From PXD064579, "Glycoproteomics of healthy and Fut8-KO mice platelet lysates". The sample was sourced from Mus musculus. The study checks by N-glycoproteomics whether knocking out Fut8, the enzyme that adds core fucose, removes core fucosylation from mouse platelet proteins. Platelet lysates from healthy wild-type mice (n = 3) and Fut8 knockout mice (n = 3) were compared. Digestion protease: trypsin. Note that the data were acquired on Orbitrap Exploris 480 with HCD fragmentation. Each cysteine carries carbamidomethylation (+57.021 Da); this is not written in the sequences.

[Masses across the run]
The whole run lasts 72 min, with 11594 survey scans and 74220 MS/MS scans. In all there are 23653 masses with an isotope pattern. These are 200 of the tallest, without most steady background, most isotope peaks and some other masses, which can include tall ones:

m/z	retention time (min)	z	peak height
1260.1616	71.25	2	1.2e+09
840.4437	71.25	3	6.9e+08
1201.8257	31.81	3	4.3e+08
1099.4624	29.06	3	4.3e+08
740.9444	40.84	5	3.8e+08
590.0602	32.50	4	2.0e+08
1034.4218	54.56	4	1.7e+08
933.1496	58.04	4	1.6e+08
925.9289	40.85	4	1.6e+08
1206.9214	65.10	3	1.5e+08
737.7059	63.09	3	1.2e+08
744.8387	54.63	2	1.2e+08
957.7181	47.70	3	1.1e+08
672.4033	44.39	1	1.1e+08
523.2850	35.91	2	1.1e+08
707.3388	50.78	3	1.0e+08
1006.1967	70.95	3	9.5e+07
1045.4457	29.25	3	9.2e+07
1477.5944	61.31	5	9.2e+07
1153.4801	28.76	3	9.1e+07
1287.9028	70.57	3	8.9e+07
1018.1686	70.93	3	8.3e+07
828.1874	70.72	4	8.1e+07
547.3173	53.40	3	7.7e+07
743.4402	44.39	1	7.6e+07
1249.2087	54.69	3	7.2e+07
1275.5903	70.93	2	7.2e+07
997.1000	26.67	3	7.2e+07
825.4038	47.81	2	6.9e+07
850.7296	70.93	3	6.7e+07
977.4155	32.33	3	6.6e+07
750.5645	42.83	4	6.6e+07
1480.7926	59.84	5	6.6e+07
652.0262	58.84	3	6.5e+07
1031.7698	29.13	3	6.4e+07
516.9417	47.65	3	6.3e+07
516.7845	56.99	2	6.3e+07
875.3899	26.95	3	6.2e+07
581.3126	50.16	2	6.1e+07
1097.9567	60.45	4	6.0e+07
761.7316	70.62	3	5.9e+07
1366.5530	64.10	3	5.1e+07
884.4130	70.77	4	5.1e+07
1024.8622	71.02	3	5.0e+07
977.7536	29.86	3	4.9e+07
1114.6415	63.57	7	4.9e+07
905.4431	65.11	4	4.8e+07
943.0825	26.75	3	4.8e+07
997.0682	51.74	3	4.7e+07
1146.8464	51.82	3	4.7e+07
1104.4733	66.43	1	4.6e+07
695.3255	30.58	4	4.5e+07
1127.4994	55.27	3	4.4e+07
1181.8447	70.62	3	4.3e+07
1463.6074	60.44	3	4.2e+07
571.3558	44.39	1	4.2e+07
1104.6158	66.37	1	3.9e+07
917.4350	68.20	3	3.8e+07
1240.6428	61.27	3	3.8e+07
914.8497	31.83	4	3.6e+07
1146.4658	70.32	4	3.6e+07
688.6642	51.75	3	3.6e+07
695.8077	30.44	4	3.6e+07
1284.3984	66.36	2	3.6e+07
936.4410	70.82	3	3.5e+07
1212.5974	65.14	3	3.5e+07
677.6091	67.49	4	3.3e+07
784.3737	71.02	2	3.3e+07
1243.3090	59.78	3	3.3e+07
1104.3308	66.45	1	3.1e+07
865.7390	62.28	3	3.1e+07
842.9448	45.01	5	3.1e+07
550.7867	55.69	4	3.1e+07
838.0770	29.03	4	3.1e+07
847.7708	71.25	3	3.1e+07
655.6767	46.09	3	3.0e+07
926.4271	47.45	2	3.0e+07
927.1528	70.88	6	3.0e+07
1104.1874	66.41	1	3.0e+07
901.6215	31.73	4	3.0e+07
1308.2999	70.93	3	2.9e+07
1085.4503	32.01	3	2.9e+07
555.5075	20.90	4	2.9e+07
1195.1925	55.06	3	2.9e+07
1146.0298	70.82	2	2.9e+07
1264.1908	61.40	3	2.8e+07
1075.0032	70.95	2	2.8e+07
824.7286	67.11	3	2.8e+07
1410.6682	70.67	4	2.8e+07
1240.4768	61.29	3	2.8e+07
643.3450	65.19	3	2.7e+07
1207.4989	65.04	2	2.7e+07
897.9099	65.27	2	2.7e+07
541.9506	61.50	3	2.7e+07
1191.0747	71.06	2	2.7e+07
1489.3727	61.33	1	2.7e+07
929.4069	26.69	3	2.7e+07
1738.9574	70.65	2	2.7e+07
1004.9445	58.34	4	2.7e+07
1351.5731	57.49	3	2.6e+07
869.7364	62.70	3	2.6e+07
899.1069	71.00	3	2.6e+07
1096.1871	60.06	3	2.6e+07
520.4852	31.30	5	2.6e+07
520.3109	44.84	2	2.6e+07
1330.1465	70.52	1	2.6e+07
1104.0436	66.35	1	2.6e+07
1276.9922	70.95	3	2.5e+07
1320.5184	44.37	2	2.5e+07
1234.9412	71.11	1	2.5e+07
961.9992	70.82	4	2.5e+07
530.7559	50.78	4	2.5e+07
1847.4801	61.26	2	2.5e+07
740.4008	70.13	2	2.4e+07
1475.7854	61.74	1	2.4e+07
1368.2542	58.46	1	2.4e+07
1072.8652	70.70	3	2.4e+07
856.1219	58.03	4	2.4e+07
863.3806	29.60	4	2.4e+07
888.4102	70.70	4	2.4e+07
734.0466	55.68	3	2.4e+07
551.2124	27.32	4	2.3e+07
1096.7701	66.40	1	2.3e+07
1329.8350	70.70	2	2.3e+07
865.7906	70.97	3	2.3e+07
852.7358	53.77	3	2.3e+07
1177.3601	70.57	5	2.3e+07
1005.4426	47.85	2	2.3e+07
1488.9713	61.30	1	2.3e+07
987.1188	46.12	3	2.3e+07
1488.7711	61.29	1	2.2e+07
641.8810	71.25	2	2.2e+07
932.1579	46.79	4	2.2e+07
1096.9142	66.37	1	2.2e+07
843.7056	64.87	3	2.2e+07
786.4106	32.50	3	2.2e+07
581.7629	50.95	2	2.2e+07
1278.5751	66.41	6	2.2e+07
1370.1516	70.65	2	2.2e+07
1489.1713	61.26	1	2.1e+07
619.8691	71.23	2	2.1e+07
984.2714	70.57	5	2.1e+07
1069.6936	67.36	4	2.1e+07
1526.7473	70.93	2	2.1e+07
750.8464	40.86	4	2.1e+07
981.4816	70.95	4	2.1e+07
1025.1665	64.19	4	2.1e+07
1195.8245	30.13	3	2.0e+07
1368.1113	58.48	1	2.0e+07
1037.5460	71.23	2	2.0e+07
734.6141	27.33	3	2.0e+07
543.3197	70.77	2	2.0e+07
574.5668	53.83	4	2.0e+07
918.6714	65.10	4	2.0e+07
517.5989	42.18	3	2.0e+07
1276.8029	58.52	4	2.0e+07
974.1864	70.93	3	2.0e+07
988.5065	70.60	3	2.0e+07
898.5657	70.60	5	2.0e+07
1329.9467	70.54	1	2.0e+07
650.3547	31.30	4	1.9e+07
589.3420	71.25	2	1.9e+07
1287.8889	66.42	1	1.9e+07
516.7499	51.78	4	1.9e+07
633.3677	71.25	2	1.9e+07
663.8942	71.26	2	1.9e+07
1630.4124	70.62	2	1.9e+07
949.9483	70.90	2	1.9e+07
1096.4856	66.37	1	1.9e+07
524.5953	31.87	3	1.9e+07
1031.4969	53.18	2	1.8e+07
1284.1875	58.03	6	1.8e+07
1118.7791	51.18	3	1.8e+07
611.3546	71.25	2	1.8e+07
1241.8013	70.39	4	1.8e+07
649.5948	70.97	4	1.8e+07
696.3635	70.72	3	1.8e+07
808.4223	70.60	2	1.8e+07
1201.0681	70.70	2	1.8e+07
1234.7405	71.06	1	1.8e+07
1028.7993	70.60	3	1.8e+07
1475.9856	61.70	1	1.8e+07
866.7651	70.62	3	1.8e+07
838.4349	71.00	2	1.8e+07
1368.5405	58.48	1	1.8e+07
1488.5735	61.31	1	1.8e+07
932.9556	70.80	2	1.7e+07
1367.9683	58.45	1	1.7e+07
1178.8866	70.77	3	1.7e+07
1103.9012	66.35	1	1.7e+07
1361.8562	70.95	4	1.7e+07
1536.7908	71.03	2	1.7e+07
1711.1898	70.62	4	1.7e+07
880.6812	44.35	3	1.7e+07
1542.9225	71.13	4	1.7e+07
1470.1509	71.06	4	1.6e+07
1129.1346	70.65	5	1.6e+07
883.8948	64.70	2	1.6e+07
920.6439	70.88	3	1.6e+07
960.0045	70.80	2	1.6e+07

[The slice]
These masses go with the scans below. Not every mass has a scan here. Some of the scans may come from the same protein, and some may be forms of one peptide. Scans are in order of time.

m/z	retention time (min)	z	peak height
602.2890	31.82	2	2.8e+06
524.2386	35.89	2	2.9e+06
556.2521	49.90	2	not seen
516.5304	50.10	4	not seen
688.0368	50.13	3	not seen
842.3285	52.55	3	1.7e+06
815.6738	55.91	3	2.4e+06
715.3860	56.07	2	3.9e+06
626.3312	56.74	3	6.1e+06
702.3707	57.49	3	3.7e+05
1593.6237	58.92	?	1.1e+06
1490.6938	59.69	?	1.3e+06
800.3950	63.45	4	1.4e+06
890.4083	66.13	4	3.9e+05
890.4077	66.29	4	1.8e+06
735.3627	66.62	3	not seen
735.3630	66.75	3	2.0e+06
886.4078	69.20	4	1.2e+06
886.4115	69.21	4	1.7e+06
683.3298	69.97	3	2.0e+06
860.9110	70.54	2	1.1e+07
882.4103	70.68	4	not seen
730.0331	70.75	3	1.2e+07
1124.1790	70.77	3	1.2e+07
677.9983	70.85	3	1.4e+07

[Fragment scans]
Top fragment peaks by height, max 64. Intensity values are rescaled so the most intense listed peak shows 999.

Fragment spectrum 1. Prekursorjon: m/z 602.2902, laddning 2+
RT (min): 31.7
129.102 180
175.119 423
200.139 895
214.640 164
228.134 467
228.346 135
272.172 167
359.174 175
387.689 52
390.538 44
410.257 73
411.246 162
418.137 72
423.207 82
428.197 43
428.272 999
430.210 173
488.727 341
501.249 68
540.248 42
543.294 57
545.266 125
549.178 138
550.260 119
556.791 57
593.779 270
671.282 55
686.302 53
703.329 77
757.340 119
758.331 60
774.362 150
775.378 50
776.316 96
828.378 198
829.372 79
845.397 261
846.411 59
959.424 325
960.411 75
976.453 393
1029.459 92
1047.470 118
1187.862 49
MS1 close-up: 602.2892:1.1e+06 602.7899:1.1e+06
Marked peaks: {"y1": 175.12, "y3": 428.27, "y4": 543.29, "y5": 703.33, "y6": 774.36, "y6^2": 387.69, "y7": 845.40, "y7^2": 423.21, "y8": 976.45, "y8^2": 488.73, "y9^2": 545.27, "b2": 228.13, "b3": 359.17, "b4": 430.21, "b5": 501.25, "b7": 776.32, "b9": 1029.46, "y3-NH3": 411.25, "y5-NH3": 686.30, "y6-NH3": 757.34, "y7-NH3": 828.38, "y8-NH3": 959.42, "a2": 200.14, "p-NH3^2": 593.78, "int AACD": 418.14}
Match: NIMAACDPRR, 99%
Protein: Tubulin beta-1 chain (Tubb1, A2AQ07)

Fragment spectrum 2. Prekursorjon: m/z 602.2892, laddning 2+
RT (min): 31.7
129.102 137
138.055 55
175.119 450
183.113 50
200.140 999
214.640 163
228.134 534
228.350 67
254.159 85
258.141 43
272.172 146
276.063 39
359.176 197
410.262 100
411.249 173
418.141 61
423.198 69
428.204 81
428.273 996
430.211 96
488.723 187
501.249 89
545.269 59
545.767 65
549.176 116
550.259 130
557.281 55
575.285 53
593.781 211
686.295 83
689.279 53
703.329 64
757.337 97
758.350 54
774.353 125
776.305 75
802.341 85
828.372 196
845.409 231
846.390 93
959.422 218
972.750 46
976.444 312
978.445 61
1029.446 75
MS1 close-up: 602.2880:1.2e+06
Same precursor as scan 1 and at about the same time. Shared peaks include scan 1's b7, y1, y3, y5, y7, y8, y8^2 and y9^2.
Marked peaks: {"y1": 175.12, "y3": 428.27, "y5": 703.33, "y7": 845.41, "y8": 976.44, "y8^2": 488.72, "y9^2": 545.27, "b2": 228.13, "b3": 359.18, "b4": 430.21, "b5": 501.25, "b7": 776.31, "y3-H2O": 410.26, "y3-NH3": 411.25, "y6-NH3": 757.34, "y7-NH3": 828.37, "y8-NH3": 959.42, "a2": 200.14, "p-NH3^2": 593.78, "int PR": 254.16, "int CD": 276.06, "int AACD": 418.14, "y9^2 isotope": 545.77}
Match: NIMAACDPRR, 99%
Protein: Tubulin beta-1 chain (Tubb1, A2AQ07)

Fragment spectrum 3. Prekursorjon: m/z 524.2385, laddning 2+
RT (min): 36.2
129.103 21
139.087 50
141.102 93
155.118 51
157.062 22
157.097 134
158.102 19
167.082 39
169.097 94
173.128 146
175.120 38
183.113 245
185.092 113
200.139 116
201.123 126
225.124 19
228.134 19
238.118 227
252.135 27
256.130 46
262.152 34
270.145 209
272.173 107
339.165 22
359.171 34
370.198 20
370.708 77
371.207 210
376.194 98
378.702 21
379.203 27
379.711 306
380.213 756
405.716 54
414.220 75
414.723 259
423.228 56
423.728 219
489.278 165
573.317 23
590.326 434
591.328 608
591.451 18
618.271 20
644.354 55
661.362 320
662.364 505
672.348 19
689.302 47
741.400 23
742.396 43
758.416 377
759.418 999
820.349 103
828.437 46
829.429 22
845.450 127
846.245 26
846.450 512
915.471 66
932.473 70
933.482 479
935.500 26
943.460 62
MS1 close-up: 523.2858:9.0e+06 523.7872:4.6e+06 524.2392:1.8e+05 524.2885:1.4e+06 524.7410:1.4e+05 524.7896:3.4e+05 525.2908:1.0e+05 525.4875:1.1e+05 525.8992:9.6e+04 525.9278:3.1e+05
Against scan 2, this peptide measures about 156.10 Da lighter. Shared peaks include scan 2's b2, b3 and y1. Moved by the same mass: scan 2's y3 to 272.17 (y2 here), y7 to 689.30 (y6 here), y8 to 820.35 (y7 here).
Marked peaks: {"y1": 175.12, "y2": 272.17, "y5": 618.27, "y6": 689.30, "y7": 820.35, "b2": 228.13, "b3": 359.17, "a2": 200.14}
Match: NIMAACDPR, 90%
Protein: Tubulin beta-1 chain (Tubb1, A2AQ07)
Probable co-eluting peptide: LSSPATLNSR, charge 2, m/z 523.28; its peaks: b2 201.12, y2 262.15, y3 376.19, y4 489.28, y5 590.33, y6 661.36, y7 758.42, y8 845.45

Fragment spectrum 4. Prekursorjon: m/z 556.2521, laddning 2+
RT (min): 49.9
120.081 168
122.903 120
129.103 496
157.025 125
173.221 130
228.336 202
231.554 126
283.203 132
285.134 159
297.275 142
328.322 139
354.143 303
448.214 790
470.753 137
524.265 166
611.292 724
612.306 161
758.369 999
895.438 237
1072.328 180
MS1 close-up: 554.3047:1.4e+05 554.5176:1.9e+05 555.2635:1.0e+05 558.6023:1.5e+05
Marked peaks: {"y4": 524.27, "y5": 611.29, "y6": 758.37, "y7": 895.44, "y7^2": 448.21, "b3": 354.14, "int HF": 285.13, "F immonium": 120.08}
Match: SEHFSAMFR, 99%
Protein: Tubulin beta-1 chain (Tubb1, A2AQ07)

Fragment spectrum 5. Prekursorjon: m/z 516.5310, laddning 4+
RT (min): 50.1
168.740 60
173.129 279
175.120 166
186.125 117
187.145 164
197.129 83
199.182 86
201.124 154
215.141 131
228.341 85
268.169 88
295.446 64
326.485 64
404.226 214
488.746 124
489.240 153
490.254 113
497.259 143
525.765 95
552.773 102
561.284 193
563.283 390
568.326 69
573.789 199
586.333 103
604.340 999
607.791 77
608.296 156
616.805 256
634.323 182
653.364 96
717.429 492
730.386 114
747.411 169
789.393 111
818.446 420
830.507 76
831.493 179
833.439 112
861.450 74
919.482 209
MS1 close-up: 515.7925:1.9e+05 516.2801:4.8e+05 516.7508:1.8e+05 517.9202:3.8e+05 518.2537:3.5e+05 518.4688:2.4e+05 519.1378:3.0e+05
Marked peaks: {"y1": 175.12, "y3": 404.23, "y5": 604.34, "y6": 717.43, "y7": 830.51, "b2": 186.13, "b8": 861.45, "b9^2": 488.75, "b10^2": 552.77, "b11^2": 616.81, "y5-H2O": 586.33, "b11-H2O^2": 607.79, "b11-NH3^2": 608.30, "int LS-CO": 173.13, "int LS": 201.12}
Match: GKMSTKEVDQQLLSIQTR via the M+1 peak, 99%
Protein: Tubulin beta-1 chain (Tubb1, A2AQ07)

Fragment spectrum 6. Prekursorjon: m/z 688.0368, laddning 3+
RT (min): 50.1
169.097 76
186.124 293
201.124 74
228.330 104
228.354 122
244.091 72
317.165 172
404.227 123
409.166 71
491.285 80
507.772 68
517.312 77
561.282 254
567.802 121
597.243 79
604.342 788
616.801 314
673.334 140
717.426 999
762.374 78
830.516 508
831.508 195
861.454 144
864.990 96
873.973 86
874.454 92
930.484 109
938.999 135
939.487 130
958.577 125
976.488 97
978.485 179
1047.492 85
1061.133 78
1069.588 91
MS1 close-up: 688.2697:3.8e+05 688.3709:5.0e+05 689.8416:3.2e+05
Marked peaks: {"y3": 404.23, "y4": 517.31, "y5": 604.34, "y6": 717.43, "y7": 830.52, "y8": 958.58, "y16^2": 939.00, "b2": 186.12, "b3": 317.17, "b7": 762.37, "b8": 861.45, "b9": 976.49, "b11^2": 616.80, "b12^2": 673.33, "y9-NH3": 1069.59, "y16-NH3^2": 930.48, "b2-NH3": 169.10, "int LS": 201.12}
Match: GKMSTKEVDQQLLSIQTR, 99%
Protein: Tubulin beta-1 chain (Tubb1, A2AQ07)

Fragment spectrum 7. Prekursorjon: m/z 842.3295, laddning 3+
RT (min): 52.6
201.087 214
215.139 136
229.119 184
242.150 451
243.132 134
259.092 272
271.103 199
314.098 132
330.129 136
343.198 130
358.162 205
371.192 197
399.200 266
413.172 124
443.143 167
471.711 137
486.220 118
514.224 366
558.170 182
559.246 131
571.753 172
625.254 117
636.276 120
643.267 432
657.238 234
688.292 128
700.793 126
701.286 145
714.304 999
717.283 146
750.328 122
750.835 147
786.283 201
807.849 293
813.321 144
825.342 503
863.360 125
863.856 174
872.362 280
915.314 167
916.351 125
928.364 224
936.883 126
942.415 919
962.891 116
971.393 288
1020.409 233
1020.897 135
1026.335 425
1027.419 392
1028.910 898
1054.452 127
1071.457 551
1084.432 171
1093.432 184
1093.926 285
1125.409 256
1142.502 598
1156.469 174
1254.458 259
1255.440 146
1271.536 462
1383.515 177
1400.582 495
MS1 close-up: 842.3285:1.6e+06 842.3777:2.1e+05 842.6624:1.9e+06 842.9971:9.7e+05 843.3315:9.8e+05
Marked peaks: {"y2": 271.10, "y3": 399.20, "y4": 514.22, "y5": 643.27, "y6": 714.30, "y8": 942.42, "y8^2": 471.71, "y9": 1071.46, "y10": 1142.50, "y10^2": 571.75, "y11": 1271.54, "y11^2": 636.28, "y12": 1400.58, "y12^2": 700.79, "y13^2": 750.33, "y14^2": 807.85, "y15^2": 872.36, "y16^2": 936.88, "b3": 242.15, "b4": 371.19, "b5": 486.22, "b9": 1026.34, "y5-H2O": 625.25, "y7-H2O": 825.34, "y7-H2O^2": 413.17, "y15-H2O^2": 863.36, "y15-NH3^2": 863.86, "y17-H3PO4^2": 971.39, "y18-H3PO4^2": 1028.91, "y19-H3PO4^2": 1093.43, "b8-H3PO4": 813.32, "b10-H3PO4": 1027.42, "b11-H3PO4": 1156.47, "a4": 343.20, "int EA": 201.09, "int LE-CO": 215.14, "int VE": 229.12, "int LE": 243.13, "int EE": 259.09, "int EEA": 330.13, "int LED": 358.16, "y13^2 isotope": 750.84, "y19-H3PO4^2 isotope": 1093.93}
Match: AGLEDS(ph)EEDVEEAEVEAEDKDH, 99%
Protein: Tubulin beta-1 chain (Tubb1, A2AQ07)

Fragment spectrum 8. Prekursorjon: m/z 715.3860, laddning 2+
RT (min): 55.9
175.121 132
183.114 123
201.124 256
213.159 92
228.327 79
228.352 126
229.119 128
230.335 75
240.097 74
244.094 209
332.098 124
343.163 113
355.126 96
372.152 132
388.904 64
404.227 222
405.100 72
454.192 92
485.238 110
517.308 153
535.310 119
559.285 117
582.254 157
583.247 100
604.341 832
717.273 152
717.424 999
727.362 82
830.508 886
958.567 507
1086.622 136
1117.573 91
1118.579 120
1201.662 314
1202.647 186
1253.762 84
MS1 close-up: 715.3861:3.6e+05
Relative to scan 6, this peptide measures about 632.33 Da lighter. The peaks in common include scan 6's y3, y4, y5, y6, y7 and y8. Shifted by that mass: scan 6's b8 to 229.12 (b2 here).
Marked peaks: {"y1": 175.12, "y3": 404.23, "y4": 517.31, "y5": 604.34, "y6": 717.42, "y7": 830.51, "y8": 958.57, "y9": 1086.62, "y10": 1201.66, "b2": 229.12, "y9-NH3^2": 535.31, "b4-H2O": 454.19, "b5-H2O": 582.25, "a2": 201.12, "int DQ": 244.09, "int VDQ": 343.16, "int DQQ": 372.15, "int DQQL": 485.24}
Match: EVDQQLLSIQTR, 99%
Protein: Tubulin beta-1 chain (Tubb1, A2AQ07)

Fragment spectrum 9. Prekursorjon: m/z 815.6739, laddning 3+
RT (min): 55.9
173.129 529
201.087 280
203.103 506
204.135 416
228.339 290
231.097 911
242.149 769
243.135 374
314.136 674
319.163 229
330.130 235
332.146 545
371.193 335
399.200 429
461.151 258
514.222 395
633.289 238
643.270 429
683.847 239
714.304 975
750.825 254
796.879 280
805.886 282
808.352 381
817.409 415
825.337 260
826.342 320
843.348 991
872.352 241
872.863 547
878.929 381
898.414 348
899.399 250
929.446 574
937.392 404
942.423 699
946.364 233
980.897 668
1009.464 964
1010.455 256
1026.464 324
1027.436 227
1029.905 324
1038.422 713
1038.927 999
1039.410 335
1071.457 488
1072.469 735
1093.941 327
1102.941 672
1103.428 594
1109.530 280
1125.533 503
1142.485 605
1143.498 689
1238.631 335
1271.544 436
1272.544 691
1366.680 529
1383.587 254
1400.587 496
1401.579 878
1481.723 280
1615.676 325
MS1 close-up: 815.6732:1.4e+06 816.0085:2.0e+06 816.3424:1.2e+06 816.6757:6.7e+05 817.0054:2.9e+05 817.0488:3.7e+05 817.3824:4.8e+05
Against scan 7, the neutral mass is about 79.97 Da lighter. Shared peaks include that scan's y5, y6, y8, y9, y10, y11, y12 and y15^2. Moved by the same mass: scan 7's b9 to 946.36.
Marked peaks: {"y3": 399.20, "y4": 514.22, "y5": 643.27, "y6": 714.30, "y7": 843.35, "y8": 942.42, "y9": 1071.46, "y10": 1142.49, "y11": 1271.54, "y12": 1400.59, "y15^2": 872.35, "b3": 242.15, "b4": 371.19, "b9": 946.36, "y7-H2O": 825.34, "b10-H2O": 1027.44, "int EEA": 330.13, "int EDSE": 461.15, "y10 isotope": 1143.50}
Match: AGLEDSEEDVEEAEVEAEDKDH, 99%
Protein: Tubulin beta-1 chain (Tubb1, A2AQ07)

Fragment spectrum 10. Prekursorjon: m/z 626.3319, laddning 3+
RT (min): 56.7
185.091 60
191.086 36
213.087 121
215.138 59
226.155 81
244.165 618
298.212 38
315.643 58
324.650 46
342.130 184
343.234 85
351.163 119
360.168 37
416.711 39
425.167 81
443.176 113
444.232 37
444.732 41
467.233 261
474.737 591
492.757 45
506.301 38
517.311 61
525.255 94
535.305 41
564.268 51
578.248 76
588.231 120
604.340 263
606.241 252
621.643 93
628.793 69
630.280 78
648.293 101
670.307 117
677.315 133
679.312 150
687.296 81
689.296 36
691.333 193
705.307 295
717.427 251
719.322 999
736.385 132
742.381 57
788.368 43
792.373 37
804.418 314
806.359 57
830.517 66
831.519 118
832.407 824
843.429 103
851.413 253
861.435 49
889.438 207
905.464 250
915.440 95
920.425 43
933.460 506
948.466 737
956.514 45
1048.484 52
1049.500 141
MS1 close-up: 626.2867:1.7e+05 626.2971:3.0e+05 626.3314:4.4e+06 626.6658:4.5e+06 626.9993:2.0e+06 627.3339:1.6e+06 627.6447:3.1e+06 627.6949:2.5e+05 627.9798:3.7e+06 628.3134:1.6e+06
Relative to scan 6, this peptide measures about 185.11 Da lighter. The peaks in common include scan 6's y4, y5, y6 and y7.
Marked peaks: {"y4": 517.31, "y5": 604.34, "y6": 717.43, "y7": 830.52, "y9-NH3^2": 535.31, "b15-NH3^2": 843.43, "a2": 191.09}
Match: MSTKEVDQQLLSIQTR, 90%
Protein: Tubulin beta-1 chain (Tubb1, A2AQ07)

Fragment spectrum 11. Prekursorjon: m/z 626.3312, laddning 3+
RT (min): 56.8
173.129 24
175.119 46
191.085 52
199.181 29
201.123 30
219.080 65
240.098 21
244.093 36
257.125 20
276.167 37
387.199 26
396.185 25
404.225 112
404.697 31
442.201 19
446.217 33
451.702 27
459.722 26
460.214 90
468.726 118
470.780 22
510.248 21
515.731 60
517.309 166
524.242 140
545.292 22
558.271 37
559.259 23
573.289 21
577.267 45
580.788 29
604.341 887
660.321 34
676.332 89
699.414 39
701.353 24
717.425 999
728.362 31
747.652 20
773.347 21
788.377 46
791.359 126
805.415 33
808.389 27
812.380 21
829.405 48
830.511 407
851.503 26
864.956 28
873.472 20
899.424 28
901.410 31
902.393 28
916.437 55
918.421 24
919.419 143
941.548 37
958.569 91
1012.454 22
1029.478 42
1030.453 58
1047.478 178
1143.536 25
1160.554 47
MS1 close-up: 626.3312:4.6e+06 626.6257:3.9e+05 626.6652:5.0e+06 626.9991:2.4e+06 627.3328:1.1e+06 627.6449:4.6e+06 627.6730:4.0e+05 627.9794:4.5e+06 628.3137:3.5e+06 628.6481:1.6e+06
Same precursor as scan 10 and at about the same time. Shared peaks include that scan's y4, y5, y6 and y7.
Marked peaks: {"y1": 175.12, "y2": 276.17, "y3": 404.23, "y4": 517.31, "y5": 604.34, "y6": 717.43, "y7": 830.51, "y8": 958.57, "y15^2": 873.47, "b2": 219.08, "b5": 577.27, "b6": 676.33, "b7": 791.36, "b7^2": 396.19, "b8": 919.42, "b8^2": 460.21, "b9": 1047.48, "b9^2": 524.24, "b10": 1160.55, "b10^2": 580.79, "y3-NH3": 387.20, "y6-H2O": 699.41, "y8-NH3": 941.55, "y8-H2O^2": 470.78, "y15-NH3^2": 864.96, "b5-H2O": 559.26, "b7-H2O": 773.35, "b8-H2O": 901.41, "b8-NH3": 902.39, "b8-NH3^2": 451.70, "b9-H2O": 1029.48, "b9-NH3": 1030.45, "b9-NH3^2": 515.73, "b10-NH3": 1143.54, "a2": 191.09, "int LS-CO": 173.13, "int LS": 201.12, "int DQ": 244.09, "int QQ": 257.13}
Match: MSTKEVDQQLLSIQTR, 99%
Protein: Tubulin beta-1 chain (Tubb1, A2AQ07)

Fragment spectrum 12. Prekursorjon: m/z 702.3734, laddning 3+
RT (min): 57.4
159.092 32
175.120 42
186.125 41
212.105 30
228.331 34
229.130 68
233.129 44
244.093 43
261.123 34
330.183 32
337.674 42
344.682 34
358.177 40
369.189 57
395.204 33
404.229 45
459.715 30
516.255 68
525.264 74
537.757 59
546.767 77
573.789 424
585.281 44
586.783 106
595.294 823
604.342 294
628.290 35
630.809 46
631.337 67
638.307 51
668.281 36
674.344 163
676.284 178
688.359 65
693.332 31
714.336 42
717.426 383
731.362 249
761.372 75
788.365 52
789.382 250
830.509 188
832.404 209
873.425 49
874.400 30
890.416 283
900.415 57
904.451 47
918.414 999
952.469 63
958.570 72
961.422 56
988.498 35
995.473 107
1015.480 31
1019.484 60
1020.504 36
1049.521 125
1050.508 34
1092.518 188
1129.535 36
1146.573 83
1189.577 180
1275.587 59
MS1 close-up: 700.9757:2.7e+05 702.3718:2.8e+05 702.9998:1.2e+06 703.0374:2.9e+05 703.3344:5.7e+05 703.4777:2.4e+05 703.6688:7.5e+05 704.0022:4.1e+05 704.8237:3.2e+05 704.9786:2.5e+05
Relative to scan 6, the neutral mass is about 43.01 Da heavier. The peaks in common include that scan's y3, y5, y6, y7 and y8. Shifted by that mass, divided by the ion's charge: scan 6's b2 to 229.13, b8 to 904.45, b9 to 1019.48, b11^2 to 638.31.
Marked peaks: {"y1": 175.12, "y3": 404.23, "y5": 604.34, "y6": 717.43, "y7": 830.51, "y8": 958.57, "b2": 229.13, "b8": 904.45, "b9": 1019.48, "b11": 1275.59, "b11^2": 638.31, "b2-NH3": 212.11, "b7-NH3": 788.37, "b10-H2O": 1129.54}
Match: GK(carb)MSTKEVDQQLLSIQTR, 55% / GKMSTK(carb)EVDQQLLSIQTR, 15% / (carb)-GKMSTKEVDQQLLSIQTR, 15%
The doubt is over which residue is modified.
Protein: Tubulin beta-1 chain (Tubb1, A2AQ07)

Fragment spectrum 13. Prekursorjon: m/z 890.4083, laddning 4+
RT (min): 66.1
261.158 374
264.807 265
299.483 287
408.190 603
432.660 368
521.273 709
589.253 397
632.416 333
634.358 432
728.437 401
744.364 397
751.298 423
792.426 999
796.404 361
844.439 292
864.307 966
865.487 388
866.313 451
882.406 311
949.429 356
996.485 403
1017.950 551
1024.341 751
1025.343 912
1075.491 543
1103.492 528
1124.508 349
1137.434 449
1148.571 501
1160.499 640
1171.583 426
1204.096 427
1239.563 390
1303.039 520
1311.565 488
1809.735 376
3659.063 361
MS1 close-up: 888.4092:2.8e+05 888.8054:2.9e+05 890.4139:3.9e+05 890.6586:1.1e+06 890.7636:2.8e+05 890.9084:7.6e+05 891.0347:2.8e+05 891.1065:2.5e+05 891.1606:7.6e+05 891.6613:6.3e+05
Marked peaks: {"y2": 261.16, "y3": 408.19, "y4": 521.27, "y5": 634.36, "y7": 792.43, "y9": 996.49, "b5": 589.25, "b7": 864.31, "b7^2": 432.66, "b8": 1024.34, "b9": 1137.43, "b8 isotope": 1025.34}
Match: RESESCDCLQGFQIVHSLGGGTGSGM(ox)GTLLM(ox)NK, 90%
Protein: Tubulin beta-1 chain (Tubb1, A2AQ07)

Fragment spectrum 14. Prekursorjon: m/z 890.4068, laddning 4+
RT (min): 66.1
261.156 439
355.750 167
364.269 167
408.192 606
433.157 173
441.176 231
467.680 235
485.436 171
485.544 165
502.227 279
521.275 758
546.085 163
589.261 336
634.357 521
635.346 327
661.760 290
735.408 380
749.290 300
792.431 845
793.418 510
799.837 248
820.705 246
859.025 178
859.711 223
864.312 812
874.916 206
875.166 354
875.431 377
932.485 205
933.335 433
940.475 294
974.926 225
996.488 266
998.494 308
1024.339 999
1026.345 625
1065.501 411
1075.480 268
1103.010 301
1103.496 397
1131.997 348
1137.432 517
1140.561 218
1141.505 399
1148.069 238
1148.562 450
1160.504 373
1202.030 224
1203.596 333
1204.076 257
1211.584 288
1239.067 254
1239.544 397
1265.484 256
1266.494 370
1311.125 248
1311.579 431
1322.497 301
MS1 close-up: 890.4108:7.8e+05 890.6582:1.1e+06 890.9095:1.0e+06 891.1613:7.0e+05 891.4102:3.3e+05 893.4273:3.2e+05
Same precursor as scan 13 and at about the same time. Recurring here: scan 13's b8, b9, y2, y3, y4, y5, y7 and y9.
Marked peaks: {"y2": 261.16, "y3": 408.19, "y4": 521.28, "y5": 634.36, "y6": 735.41, "y7": 792.43, "y9": 996.49, "y11": 1140.56, "y18^2": 875.43, "y24^2": 1211.58, "b4": 502.23, "b5": 589.26, "b6": 749.29, "b7": 864.31, "b8": 1024.34, "b9": 1137.43, "b10": 1265.48, "b11": 1322.50, "b11^2": 661.76, "y9-CH4SO": 932.49, "y10-H2O": 1065.50, "int ESES": 433.16, "b10 isotope": 1266.49}
Match: RESESCDCLQGFQIVHSLGGGTGSGM(ox)GTLLM(ox)NK, 99%
Protein: Tubulin beta-1 chain (Tubb1, A2AQ07)

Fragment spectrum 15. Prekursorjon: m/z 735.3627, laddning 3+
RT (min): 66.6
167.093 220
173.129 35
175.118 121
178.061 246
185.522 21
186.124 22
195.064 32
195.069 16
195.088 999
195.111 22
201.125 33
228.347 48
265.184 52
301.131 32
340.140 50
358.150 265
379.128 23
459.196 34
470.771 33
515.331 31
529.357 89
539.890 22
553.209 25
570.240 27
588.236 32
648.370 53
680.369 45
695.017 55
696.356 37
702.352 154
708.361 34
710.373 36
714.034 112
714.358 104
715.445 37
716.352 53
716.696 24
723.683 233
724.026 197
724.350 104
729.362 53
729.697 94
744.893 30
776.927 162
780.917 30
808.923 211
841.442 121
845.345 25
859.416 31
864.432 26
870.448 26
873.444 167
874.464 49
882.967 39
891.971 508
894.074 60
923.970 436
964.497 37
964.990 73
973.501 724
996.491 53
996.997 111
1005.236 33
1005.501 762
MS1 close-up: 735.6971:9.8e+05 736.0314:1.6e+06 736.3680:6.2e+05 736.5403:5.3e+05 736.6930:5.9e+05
Marked peaks: {"y1": 175.12, "y4": 529.36, "y4^2": 265.18, "y11^2": 680.37, "y12^2": 744.89, "y14^2": 808.92, "y15^2": 873.44, "y16^2": 923.97, "y17^2": 1005.50, "y18^3": 716.35, "b2": 195.09, "b3": 358.15, "b4": 459.20, "b5": 588.24, "b8": 845.35, "y11-CH4SO^2": 648.37, "y14-CH4SO^2": 776.93, "y15-CH4SO^2": 841.44, "y15-H2O^2": 864.43, "y16-CH4SO^2": 891.97, "y17-CH4SO^2": 973.50, "y17-H2O^2": 996.49, "y17-NH3^2": 997.00, "b3-H2O": 340.14, "a2": 167.09, "p-CH4SO^3": 714.03, "p-H2O^3": 729.36, "p-NH3^3": 729.70, "int HY": 301.13}
Match: GHYTEGAELIENVM(ox)DVVRR, 90%
Protein: Tubulin beta-1 chain (Tubb1, A2AQ07)

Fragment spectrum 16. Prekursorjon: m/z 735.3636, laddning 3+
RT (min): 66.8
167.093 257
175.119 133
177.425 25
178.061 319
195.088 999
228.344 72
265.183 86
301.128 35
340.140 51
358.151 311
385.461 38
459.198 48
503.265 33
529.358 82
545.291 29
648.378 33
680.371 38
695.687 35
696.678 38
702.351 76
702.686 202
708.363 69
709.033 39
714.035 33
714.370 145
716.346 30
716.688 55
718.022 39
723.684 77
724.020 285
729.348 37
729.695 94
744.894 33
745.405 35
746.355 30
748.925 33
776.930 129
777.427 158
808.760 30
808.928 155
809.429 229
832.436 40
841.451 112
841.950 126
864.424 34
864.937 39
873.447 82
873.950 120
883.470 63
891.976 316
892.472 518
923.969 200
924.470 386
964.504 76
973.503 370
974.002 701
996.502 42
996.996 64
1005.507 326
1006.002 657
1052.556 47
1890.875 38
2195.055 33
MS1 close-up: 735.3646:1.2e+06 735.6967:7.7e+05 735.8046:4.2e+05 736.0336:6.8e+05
The same precursor as scan 15 and at about the same time. Recurring here: scan 15's y4, y4^2, y11^2, y12^2, y14^2, y15^2, y16^2 and y17^2.
Marked peaks: {"y1": 175.12, "y4": 529.36, "y4^2": 265.18, "y11^2": 680.37, "y12^2": 744.89, "y14^2": 808.93, "y15^2": 873.45, "y16^2": 923.97, "y17^2": 1005.51, "b2": 195.09, "b3": 358.15, "b4": 459.20, "y11-CH4SO^2": 648.38, "y14-CH4SO^2": 776.93, "y15-CH4SO^2": 841.45, "y15-NH3^2": 864.94, "y16-CH4SO^2": 891.98, "y17-CH4SO^2": 973.50, "y17-H2O^2": 996.50, "y17-NH3^2": 997.00, "b3-H2O": 340.14, "a2": 167.09, "p-CH4SO^3": 714.04, "p-NH3^3": 729.70, "y14-CH4SO^2 isotope": 777.43, "y14^2 isotope": 809.43, "y15-CH4SO^2 isotope": 841.95, "y15^2 isotope": 873.95, "y16-CH4SO^2 isotope": 892.47, "y16^2 isotope": 924.47, "y17-CH4SO^2 isotope": 974.00, "y17^2 isotope": 1006.00}
Match: GHYTEGAELIENVM(ox)DVVRR, 90%
Protein: Tubulin beta-1 chain (Tubb1, A2AQ07)

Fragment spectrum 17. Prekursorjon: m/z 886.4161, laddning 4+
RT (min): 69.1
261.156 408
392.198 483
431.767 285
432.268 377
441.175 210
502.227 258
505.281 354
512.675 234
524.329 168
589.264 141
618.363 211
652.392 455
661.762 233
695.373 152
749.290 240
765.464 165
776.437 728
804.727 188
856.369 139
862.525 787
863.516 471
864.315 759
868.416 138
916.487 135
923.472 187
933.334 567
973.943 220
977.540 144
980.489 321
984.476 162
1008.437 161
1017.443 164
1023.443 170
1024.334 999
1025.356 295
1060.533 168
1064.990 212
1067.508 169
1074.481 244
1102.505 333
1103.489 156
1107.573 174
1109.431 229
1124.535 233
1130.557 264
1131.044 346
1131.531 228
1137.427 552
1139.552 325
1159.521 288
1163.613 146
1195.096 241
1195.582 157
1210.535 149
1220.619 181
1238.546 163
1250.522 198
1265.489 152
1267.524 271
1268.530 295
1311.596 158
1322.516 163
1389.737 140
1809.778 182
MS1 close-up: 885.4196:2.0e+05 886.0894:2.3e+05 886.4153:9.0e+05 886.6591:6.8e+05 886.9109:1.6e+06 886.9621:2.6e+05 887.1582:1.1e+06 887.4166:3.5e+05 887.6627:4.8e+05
Against scan 14, this peptide measures about 15.96 Da lighter. Shared peaks include that scan's b6, b7, b8, b9, b10, b11, b11^2 and y2.
Marked peaks: {"y2": 261.16, "y3": 392.20, "y4": 505.28, "y5": 618.36, "y7": 776.44, "y8": 923.47, "y9": 980.49, "y10": 1067.51, "y11": 1124.54, "y23^2": 1139.55, "b4": 502.23, "b5": 589.26, "b6": 749.29, "b7": 864.32, "b8": 1024.33, "b8^2": 512.68, "b9": 1137.43, "b10": 1265.49, "b11": 1322.52, "b11^2": 661.76, "b15": 1809.78, "b16^2": 973.94, "b17^2": 1017.44, "b19^2": 1102.51, "b21^2": 1159.52, "b23^2": 1238.55, "y9-CH4SO": 916.49, "y23-CH4SO^2": 1107.57, "y23-H2O^2": 1130.56, "y23-NH3^2": 1131.04, "y24-NH3^2": 1195.10, "b17-H2O^2": 1008.44, "b18-H2O^2": 1064.99, "a9": 1109.43}
Match: RESESCDCLQGFQIVHSLGGGTGSGM(ox)GTLLMNK, 90%
Protein: Tubulin beta-1 chain (Tubb1, A2AQ07)

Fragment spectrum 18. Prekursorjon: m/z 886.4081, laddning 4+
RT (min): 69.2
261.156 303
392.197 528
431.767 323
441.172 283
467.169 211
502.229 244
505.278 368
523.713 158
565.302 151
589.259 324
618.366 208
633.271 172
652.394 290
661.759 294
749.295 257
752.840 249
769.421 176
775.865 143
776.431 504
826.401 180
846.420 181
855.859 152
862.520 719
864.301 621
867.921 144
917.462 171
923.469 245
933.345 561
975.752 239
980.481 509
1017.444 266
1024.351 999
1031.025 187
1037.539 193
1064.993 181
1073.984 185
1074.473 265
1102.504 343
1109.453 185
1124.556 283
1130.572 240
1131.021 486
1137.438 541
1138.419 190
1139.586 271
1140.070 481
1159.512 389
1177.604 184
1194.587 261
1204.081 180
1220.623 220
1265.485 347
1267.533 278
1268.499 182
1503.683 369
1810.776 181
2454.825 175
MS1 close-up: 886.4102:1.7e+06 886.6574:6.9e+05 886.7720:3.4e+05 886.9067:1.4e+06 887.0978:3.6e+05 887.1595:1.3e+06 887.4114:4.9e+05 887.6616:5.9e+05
Same precursor as scan 17 and at about the same time. The peaks in common include scan 17's y2, y3, y4, y5, y7, y8, y9 and y11.
Marked peaks: {"y2": 261.16, "y3": 392.20, "y4": 505.28, "y5": 618.37, "y7": 776.43, "y8": 923.47, "y9": 980.48, "y11": 1124.56, "y21^2": 1037.54, "y23^2": 1139.59, "b4": 502.23, "b5": 589.26, "b6": 749.30, "b7": 864.30, "b8": 1024.35, "b9": 1137.44, "b10": 1265.49, "b11^2": 661.76, "b14^2": 855.86, "b17^2": 1017.44, "b18^2": 1073.98, "b19^2": 1102.50, "b20^2": 1131.02, "b21^2": 1159.51, "b28^3": 975.75, "y23-H2O^2": 1130.57, "y24-H2O^2": 1194.59, "b18-H2O^2": 1064.99}
Match: RESESCDCLQGFQIVHSLGGGTGSGM(ox)GTLLMNK, 99%
Protein: Tubulin beta-1 chain (Tubb1, A2AQ07)

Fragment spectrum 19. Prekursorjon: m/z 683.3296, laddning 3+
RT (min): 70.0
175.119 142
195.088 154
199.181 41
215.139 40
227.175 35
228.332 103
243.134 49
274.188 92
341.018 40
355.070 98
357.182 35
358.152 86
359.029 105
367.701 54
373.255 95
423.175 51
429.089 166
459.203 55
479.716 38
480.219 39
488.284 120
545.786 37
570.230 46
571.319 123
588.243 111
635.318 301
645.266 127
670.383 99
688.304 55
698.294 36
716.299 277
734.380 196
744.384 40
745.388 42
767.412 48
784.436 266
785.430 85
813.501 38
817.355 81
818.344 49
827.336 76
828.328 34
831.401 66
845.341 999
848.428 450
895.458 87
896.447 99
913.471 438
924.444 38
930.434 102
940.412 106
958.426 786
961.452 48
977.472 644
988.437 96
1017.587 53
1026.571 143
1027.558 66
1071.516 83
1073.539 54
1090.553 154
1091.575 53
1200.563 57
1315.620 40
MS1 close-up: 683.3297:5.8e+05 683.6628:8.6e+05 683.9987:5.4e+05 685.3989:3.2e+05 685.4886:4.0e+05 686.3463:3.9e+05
Compared with scan 15, the neutral mass is about 156.10 Da lighter. Shared peaks include scan 15's b2, b3, b4, b5, b8 and y1. Shifted by that mass: that scan's y4 to 373.26 (y3 here).
Marked peaks: {"y1": 175.12, "y2": 274.19, "y3": 373.26, "y4": 488.28, "y5": 635.32, "y6": 734.38, "y6^2": 367.70, "y7": 848.43, "y8": 977.47, "y9": 1090.55, "y9^2": 545.79, "b2": 195.09, "b3": 358.15, "b4": 459.20, "b5": 588.24, "b6": 645.27, "b7": 716.30, "b8": 845.34, "b8^2": 423.18, "b9": 958.43, "b9^2": 479.72, "b10": 1071.52, "b11": 1200.56, "y5-CH4SO": 571.32, "y7-CH4SO": 784.44, "y7-NH3": 831.40, "y8-CH4SO": 913.47, "y9-NH3": 1073.54, "b5-H2O": 570.23, "b7-H2O": 698.29, "b8-H2O": 827.34, "b9-H2O": 940.41, "a7": 688.30, "a9": 930.43, "int LI-CO": 199.18, "int EL-CO": 215.14, "int LI": 227.18, "int EL": 243.13, "b9^2 isotope": 480.22}
Match: GHYTEGAELIENVM(ox)DVVR, 99%
Protein: Tubulin beta-1 chain (Tubb1, A2AQ07)

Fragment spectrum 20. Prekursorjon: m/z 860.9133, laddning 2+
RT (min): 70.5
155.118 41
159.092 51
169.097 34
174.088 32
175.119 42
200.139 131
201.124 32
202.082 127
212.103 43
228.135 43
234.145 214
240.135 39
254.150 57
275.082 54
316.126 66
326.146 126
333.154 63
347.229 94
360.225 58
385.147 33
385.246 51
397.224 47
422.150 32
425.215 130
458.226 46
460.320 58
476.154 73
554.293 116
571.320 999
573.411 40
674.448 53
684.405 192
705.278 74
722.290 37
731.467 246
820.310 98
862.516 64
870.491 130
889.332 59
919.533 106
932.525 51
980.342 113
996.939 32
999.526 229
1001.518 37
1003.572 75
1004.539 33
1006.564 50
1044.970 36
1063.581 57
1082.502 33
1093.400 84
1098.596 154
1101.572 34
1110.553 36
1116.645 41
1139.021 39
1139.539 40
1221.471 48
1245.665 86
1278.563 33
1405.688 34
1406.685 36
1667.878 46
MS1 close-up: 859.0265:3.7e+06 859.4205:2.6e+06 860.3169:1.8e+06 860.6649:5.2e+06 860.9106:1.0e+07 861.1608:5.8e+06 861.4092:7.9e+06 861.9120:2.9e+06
Marked peaks: {"y3": 360.23, "y5": 571.32, "y6": 684.41, "y7": 870.49, "y8": 999.53, "y9": 1098.60, "y10": 1245.67, "y11": 1405.69, "b2": 202.08, "b3": 316.13, "b4": 476.15, "b6": 722.29, "y5-NH3": 554.29, "a2": 174.09, "int PN": 212.10, "int NC": 275.08, "int PNN": 326.15, "int WIP": 397.22, "int NCF": 422.15, "int PNNV": 425.22, "W immonium": 159.09, "y11 isotope": 1406.69}
Match: NSNCFVEWIPNNVK, 99%
Protein: Tubulin beta-1 chain (Tubb1, A2AQ07)

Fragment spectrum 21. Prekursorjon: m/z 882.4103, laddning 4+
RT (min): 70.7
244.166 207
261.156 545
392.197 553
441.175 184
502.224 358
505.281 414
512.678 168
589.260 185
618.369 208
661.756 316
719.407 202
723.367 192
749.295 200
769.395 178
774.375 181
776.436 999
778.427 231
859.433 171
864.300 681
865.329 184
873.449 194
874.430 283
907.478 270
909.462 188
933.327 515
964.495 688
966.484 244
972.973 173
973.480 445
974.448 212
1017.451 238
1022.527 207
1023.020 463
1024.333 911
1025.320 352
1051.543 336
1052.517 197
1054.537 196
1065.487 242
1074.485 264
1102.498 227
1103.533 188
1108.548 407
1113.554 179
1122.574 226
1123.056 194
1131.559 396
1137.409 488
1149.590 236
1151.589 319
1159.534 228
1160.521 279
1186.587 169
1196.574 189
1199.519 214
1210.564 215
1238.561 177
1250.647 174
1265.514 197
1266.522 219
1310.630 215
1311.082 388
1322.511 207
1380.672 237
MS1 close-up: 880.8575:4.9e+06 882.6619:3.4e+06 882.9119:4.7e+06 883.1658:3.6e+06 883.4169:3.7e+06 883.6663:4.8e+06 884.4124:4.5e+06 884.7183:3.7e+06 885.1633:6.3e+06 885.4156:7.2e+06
Against scan 18, the neutral mass is about 15.99 Da lighter. Recurring here: scan 18's b17^2, b19^2, b21^2, y2, y3, y4, y5 and y7. Shifted by that mass: scan 18's y8 to 907.48, y9 to 964.50, y11 to 1108.55.
Marked peaks: {"y2": 261.16, "y3": 392.20, "y4": 505.28, "y5": 618.37, "y6": 719.41, "y7": 776.44, "y8": 907.48, "y9": 964.50, "y10": 1051.54, "y11": 1108.55, "y15": 1380.67, "y18^2": 859.43, "y23^2": 1131.56, "b4": 502.22, "b5": 589.26, "b6": 749.30, "b7": 864.30, "b8": 1024.33, "b8^2": 512.68, "b9": 1137.41, "b11": 1322.51, "b11^2": 661.76, "b17^2": 1017.45, "b19^2": 1102.50, "b21^2": 1159.53, "b23^2": 1238.56, "y23-H2O^2": 1122.57, "y23-NH3^2": 1123.06, "y24-H2O^2": 1186.59, "b18-NH3^2": 1065.49}
Match: RESESCDCLQGFQIVHSLGGGTGSGMGTLLMNK, 99%
Protein: Tubulin beta-1 chain (Tubb1, A2AQ07)

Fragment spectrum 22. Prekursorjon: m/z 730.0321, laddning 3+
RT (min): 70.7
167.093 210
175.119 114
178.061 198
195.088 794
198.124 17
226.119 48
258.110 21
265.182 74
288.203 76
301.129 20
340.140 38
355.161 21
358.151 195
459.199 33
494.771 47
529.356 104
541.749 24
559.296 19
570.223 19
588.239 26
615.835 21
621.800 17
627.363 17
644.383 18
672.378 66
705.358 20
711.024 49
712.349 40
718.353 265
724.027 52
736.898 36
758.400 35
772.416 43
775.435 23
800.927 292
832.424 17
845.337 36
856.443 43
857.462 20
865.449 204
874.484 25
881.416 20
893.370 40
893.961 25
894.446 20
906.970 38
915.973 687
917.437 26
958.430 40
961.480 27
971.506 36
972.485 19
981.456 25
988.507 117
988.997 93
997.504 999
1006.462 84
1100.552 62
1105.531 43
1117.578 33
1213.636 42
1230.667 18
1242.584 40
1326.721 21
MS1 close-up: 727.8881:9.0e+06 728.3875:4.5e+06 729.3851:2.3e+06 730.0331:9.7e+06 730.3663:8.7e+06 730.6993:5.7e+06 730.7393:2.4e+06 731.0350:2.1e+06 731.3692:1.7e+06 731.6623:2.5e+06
Against scan 15, this peptide measures about 15.99 Da lighter. Shared peaks include scan 15's b2, b3, b4, b5, b8, y1, y4 and y4^2. Moved by the same mass, divided by the ion's charge: that scan's y11^2 to 672.38, y12^2 to 736.90, y14^2 to 800.93, y15^2 to 865.45, y16^2 to 915.97.
Marked peaks: {"y1": 175.12, "y4": 529.36, "y4^2": 265.18, "y5": 644.38, "y7": 874.48, "y8^2": 494.77, "y9": 1117.58, "y9^2": 559.30, "y10": 1230.67, "y10^2": 615.84, "y11^2": 672.38, "y12^2": 736.90, "y13^2": 772.42, "y14^2": 800.93, "y15^2": 865.45, "y16^2": 915.97, "y17^2": 997.50, "y18^3": 711.02, "b2": 195.09, "b3": 358.15, "b4": 459.20, "b5": 588.24, "b8": 845.34, "b9": 958.43, "y5-NH3": 627.36, "y6-NH3": 758.40, "y7-NH3": 857.46, "y8-NH3": 971.51, "y9-NH3": 1100.55, "y10-NH3": 1213.64, "y11-NH3": 1326.72, "y15-H2O^2": 856.44, "y16-H2O^2": 906.97, "y17-H2O^2": 988.51, "y17-NH3^2": 989.00, "b3-H2O": 340.14, "a2": 167.09, "p-H2O^3": 724.03, "int EGA": 258.11, "int HY": 301.13}
Match: GHYTEGAELIENVMDVVRR, 99%
Protein: Tubulin beta-1 chain (Tubb1, A2AQ07)

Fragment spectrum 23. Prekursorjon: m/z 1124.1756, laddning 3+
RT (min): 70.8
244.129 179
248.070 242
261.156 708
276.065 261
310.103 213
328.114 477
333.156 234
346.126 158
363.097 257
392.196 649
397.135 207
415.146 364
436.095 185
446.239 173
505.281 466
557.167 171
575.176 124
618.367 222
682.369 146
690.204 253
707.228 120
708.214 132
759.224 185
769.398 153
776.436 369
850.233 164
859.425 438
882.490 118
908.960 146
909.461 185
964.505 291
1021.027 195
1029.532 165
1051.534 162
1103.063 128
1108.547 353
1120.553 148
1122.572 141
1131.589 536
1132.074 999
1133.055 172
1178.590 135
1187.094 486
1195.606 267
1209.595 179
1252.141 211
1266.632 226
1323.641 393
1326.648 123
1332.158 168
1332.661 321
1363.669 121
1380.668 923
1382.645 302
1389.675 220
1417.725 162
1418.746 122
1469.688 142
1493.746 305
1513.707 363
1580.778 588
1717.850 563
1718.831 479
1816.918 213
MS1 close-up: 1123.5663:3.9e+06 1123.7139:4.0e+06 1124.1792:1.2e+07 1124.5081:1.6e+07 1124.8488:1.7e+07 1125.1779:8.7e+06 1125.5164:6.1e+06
Relative to scan 21, this peptide measures about 156.11 Da lighter. Shared peaks include scan 21's y4, y5, y7, y9, y10, y11, y15 and y18^2. Shifted by that mass: that scan's b4 to 346.13 (b3 here).
Marked peaks: {"y2": 261.16, "y3": 392.20, "y4": 505.28, "y5": 618.37, "y7": 776.44, "y9": 964.51, "y10": 1051.53, "y11": 1108.55, "y12": 1209.60, "y13": 1266.63, "y14": 1323.64, "y15": 1380.67, "y16": 1493.75, "y17": 1580.78, "y18": 1717.85, "y18^2": 859.43, "y19": 1816.92, "y19^2": 908.96, "y21^2": 1029.53, "y22^2": 1103.06, "y23^2": 1131.59, "y24^2": 1195.61, "y25^2": 1252.14, "y26^2": 1332.16, "y27^2": 1389.68, "y28^2": 1469.69, "b3": 346.13, "b6": 708.21, "y2-NH3": 244.13, "y21-NH3^2": 1021.03, "y23-H2O^2": 1122.57, "y24-NH3^2": 1187.09, "b3-H2O": 328.11, "b4-H2O": 415.15, "b5-H2O": 575.18, "b6-H2O": 690.20, "b7-H2O": 850.23, "int SC": 248.07, "int CD": 276.07, "int QGF": 333.16, "int SCD": 363.10, "int CDC": 436.10, "int LQGF": 446.24, "y19^2 isotope": 909.46, "y26^2 isotope": 1332.66}
Match: ESESCDCLQGFQIVHSLGGGTGSGMGTLLMNK, 99%
Protein: Tubulin beta-1 chain (Tubb1, A2AQ07)

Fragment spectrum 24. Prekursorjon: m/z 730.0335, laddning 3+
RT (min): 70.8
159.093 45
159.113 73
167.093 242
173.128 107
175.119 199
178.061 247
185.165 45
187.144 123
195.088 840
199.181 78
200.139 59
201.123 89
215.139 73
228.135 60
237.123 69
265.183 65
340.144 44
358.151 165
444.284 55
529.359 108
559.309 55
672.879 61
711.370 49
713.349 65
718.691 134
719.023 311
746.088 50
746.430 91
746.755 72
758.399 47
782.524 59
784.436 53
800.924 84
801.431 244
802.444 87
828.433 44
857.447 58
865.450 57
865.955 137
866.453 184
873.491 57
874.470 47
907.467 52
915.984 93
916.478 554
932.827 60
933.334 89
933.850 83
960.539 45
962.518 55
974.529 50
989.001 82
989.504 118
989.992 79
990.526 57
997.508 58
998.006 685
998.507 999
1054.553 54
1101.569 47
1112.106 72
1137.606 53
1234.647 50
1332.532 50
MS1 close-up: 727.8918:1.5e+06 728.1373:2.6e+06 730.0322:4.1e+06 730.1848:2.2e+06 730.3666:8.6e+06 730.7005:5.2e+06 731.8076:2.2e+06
Same precursor as scan 22 and at about the same time. Recurring here: scan 22's b3, y1, y4, y4^2, y14^2, y15^2, y16^2 and y17^2.
Marked peaks: {"y1": 175.12, "y4": 529.36, "y4^2": 265.18, "y14^2": 800.92, "y15^2": 865.45, "y16^2": 915.98, "y17^2": 997.51, "b2": 195.09, "b3": 358.15, "y6-NH3": 758.40, "y16-NH3^2": 907.47, "y17-NH3^2": 989.00, "b3-H2O": 340.14, "a2": 167.09, "y17-NH3^2 isotope": 989.50}
Match: GHYTEGAELIENVMDVVRR, 90%
Protein: Tubulin beta-1 chain (Tubb1, A2AQ07)

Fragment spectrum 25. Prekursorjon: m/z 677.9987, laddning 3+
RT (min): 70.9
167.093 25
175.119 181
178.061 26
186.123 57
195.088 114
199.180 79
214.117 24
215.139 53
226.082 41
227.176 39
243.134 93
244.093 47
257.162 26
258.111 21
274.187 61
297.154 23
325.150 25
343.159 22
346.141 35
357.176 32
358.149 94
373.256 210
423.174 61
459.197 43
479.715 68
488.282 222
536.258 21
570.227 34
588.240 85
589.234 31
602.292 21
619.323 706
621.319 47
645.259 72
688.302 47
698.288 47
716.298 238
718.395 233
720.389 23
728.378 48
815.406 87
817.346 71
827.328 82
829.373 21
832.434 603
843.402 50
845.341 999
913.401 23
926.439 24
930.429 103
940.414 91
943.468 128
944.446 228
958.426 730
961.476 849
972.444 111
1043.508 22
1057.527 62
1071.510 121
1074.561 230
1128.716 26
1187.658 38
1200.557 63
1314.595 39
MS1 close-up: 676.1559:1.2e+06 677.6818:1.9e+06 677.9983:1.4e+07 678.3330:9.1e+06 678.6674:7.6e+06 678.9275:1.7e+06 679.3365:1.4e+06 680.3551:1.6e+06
Relative to scan 19, this peptide measures about 15.99 Da lighter. Shared peaks include scan 19's b9, b9^2, b10, b11, y1, y2, y3 and y4. Moved by the same mass: scan 19's y5 to 619.32, y6 to 718.40, y7 to 832.43, y8 to 961.48, y9 to 1074.56.
Marked peaks: {"y1": 175.12, "y2": 274.19, "y3": 373.26, "y4": 488.28, "y5": 619.32, "y6": 718.40, "y7": 832.43, "y8": 961.48, "y9": 1074.56, "b2": 195.09, "b3": 358.15, "b4": 459.20, "b5": 588.24, "b6": 645.26, "b7": 716.30, "b8": 845.34, "b8^2": 423.17, "b9": 958.43, "b9^2": 479.72, "b10": 1071.51, "b10^2": 536.26, "b11": 1200.56, "b12": 1314.60, "y2-NH3": 257.16, "y5-NH3": 602.29, "y7-NH3": 815.41, "y8-H2O": 943.47, "y8-NH3": 944.45, "y9-NH3": 1057.53, "b5-H2O": 570.23, "b7-H2O": 698.29, "b8-H2O": 827.33, "b9-H2O": 940.41, "a2": 167.09, "a7": 688.30, "a8": 817.35, "a9": 930.43, "a10": 1043.51, "int NV-CO": 186.12, "int LI-CO": 199.18, "int NV": 214.12, "int EL-CO": 215.14, "int EN-H2O": 226.08, "int LI": 227.18, "int EL": 243.13, "int EN": 244.09, "int ENV-H2O": 325.15, "int ENV": 343.16, "int VMD": 346.14, "int IEN": 357.18}
Match: GHYTEGAELIENVMDVVR, 99%
Protein: Tubulin beta-1 chain (Tubb1, A2AQ07)

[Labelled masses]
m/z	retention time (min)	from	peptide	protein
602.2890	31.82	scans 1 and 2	NIMAACDPRR	Tubb1
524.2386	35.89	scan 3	NIMAACDPR	Tubb1
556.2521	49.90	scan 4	SEHFSAMFR	Tubb1
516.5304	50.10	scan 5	GKMSTKEVDQQLLSIQTR via the M+1 peak	Tubb1
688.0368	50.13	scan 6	GKMSTKEVDQQLLSIQTR	Tubb1
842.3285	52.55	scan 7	AGLEDS(ph)EEDVEEAEVEAEDKDH	Tubb1
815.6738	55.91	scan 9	AGLEDSEEDVEEAEVEAEDKDH	Tubb1
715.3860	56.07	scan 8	EVDQQLLSIQTR	Tubb1
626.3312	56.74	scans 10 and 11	MSTKEVDQQLLSIQTR	Tubb1
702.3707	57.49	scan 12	GK(carb)MSTKEVDQQLLSIQTR (site uncertain)	Tubb1
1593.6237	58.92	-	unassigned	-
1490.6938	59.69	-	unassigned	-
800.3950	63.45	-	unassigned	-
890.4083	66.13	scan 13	RESESCDCLQGFQIVHSLGGGTGSGM(ox)GTLLM(ox)NK	Tubb1
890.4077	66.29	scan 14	RESESCDCLQGFQIVHSLGGGTGSGM(ox)GTLLM(ox)NK	Tubb1
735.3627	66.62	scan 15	GHYTEGAELIENVM(ox)DVVRR	Tubb1
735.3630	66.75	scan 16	GHYTEGAELIENVM(ox)DVVRR	Tubb1
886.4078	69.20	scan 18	RESESCDCLQGFQIVHSLGGGTGSGM(ox)GTLLMNK	Tubb1
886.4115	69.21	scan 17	RESESCDCLQGFQIVHSLGGGTGSGM(ox)GTLLMNK	Tubb1
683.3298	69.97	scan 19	GHYTEGAELIENVM(ox)DVVR	Tubb1
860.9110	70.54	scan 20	NSNCFVEWIPNNVK	Tubb1
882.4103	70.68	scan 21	RESESCDCLQGFQIVHSLGGGTGSGMGTLLMNK	Tubb1
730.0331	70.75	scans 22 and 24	GHYTEGAELIENVMDVVRR	Tubb1
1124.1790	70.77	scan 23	ESESCDCLQGFQIVHSLGGGTGSGMGTLLMNK	Tubb1
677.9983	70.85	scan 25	GHYTEGAELIENVMDVVR	Tubb1

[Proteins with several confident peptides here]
- Scans 1, 2, 3, 4, 5, 6, 7, 8, 9, 10, 11, 12, 13, 14, 15, 16, 17, 18, 19, 20, 21, 22, 23, 24 and 25: 12 peptides of Tubulin beta-1 chain (Tubb1, A2AQ07). These scans cover residues 104-154, 298-307, 319-350, 382-390 and 430-451 of its 451 residues.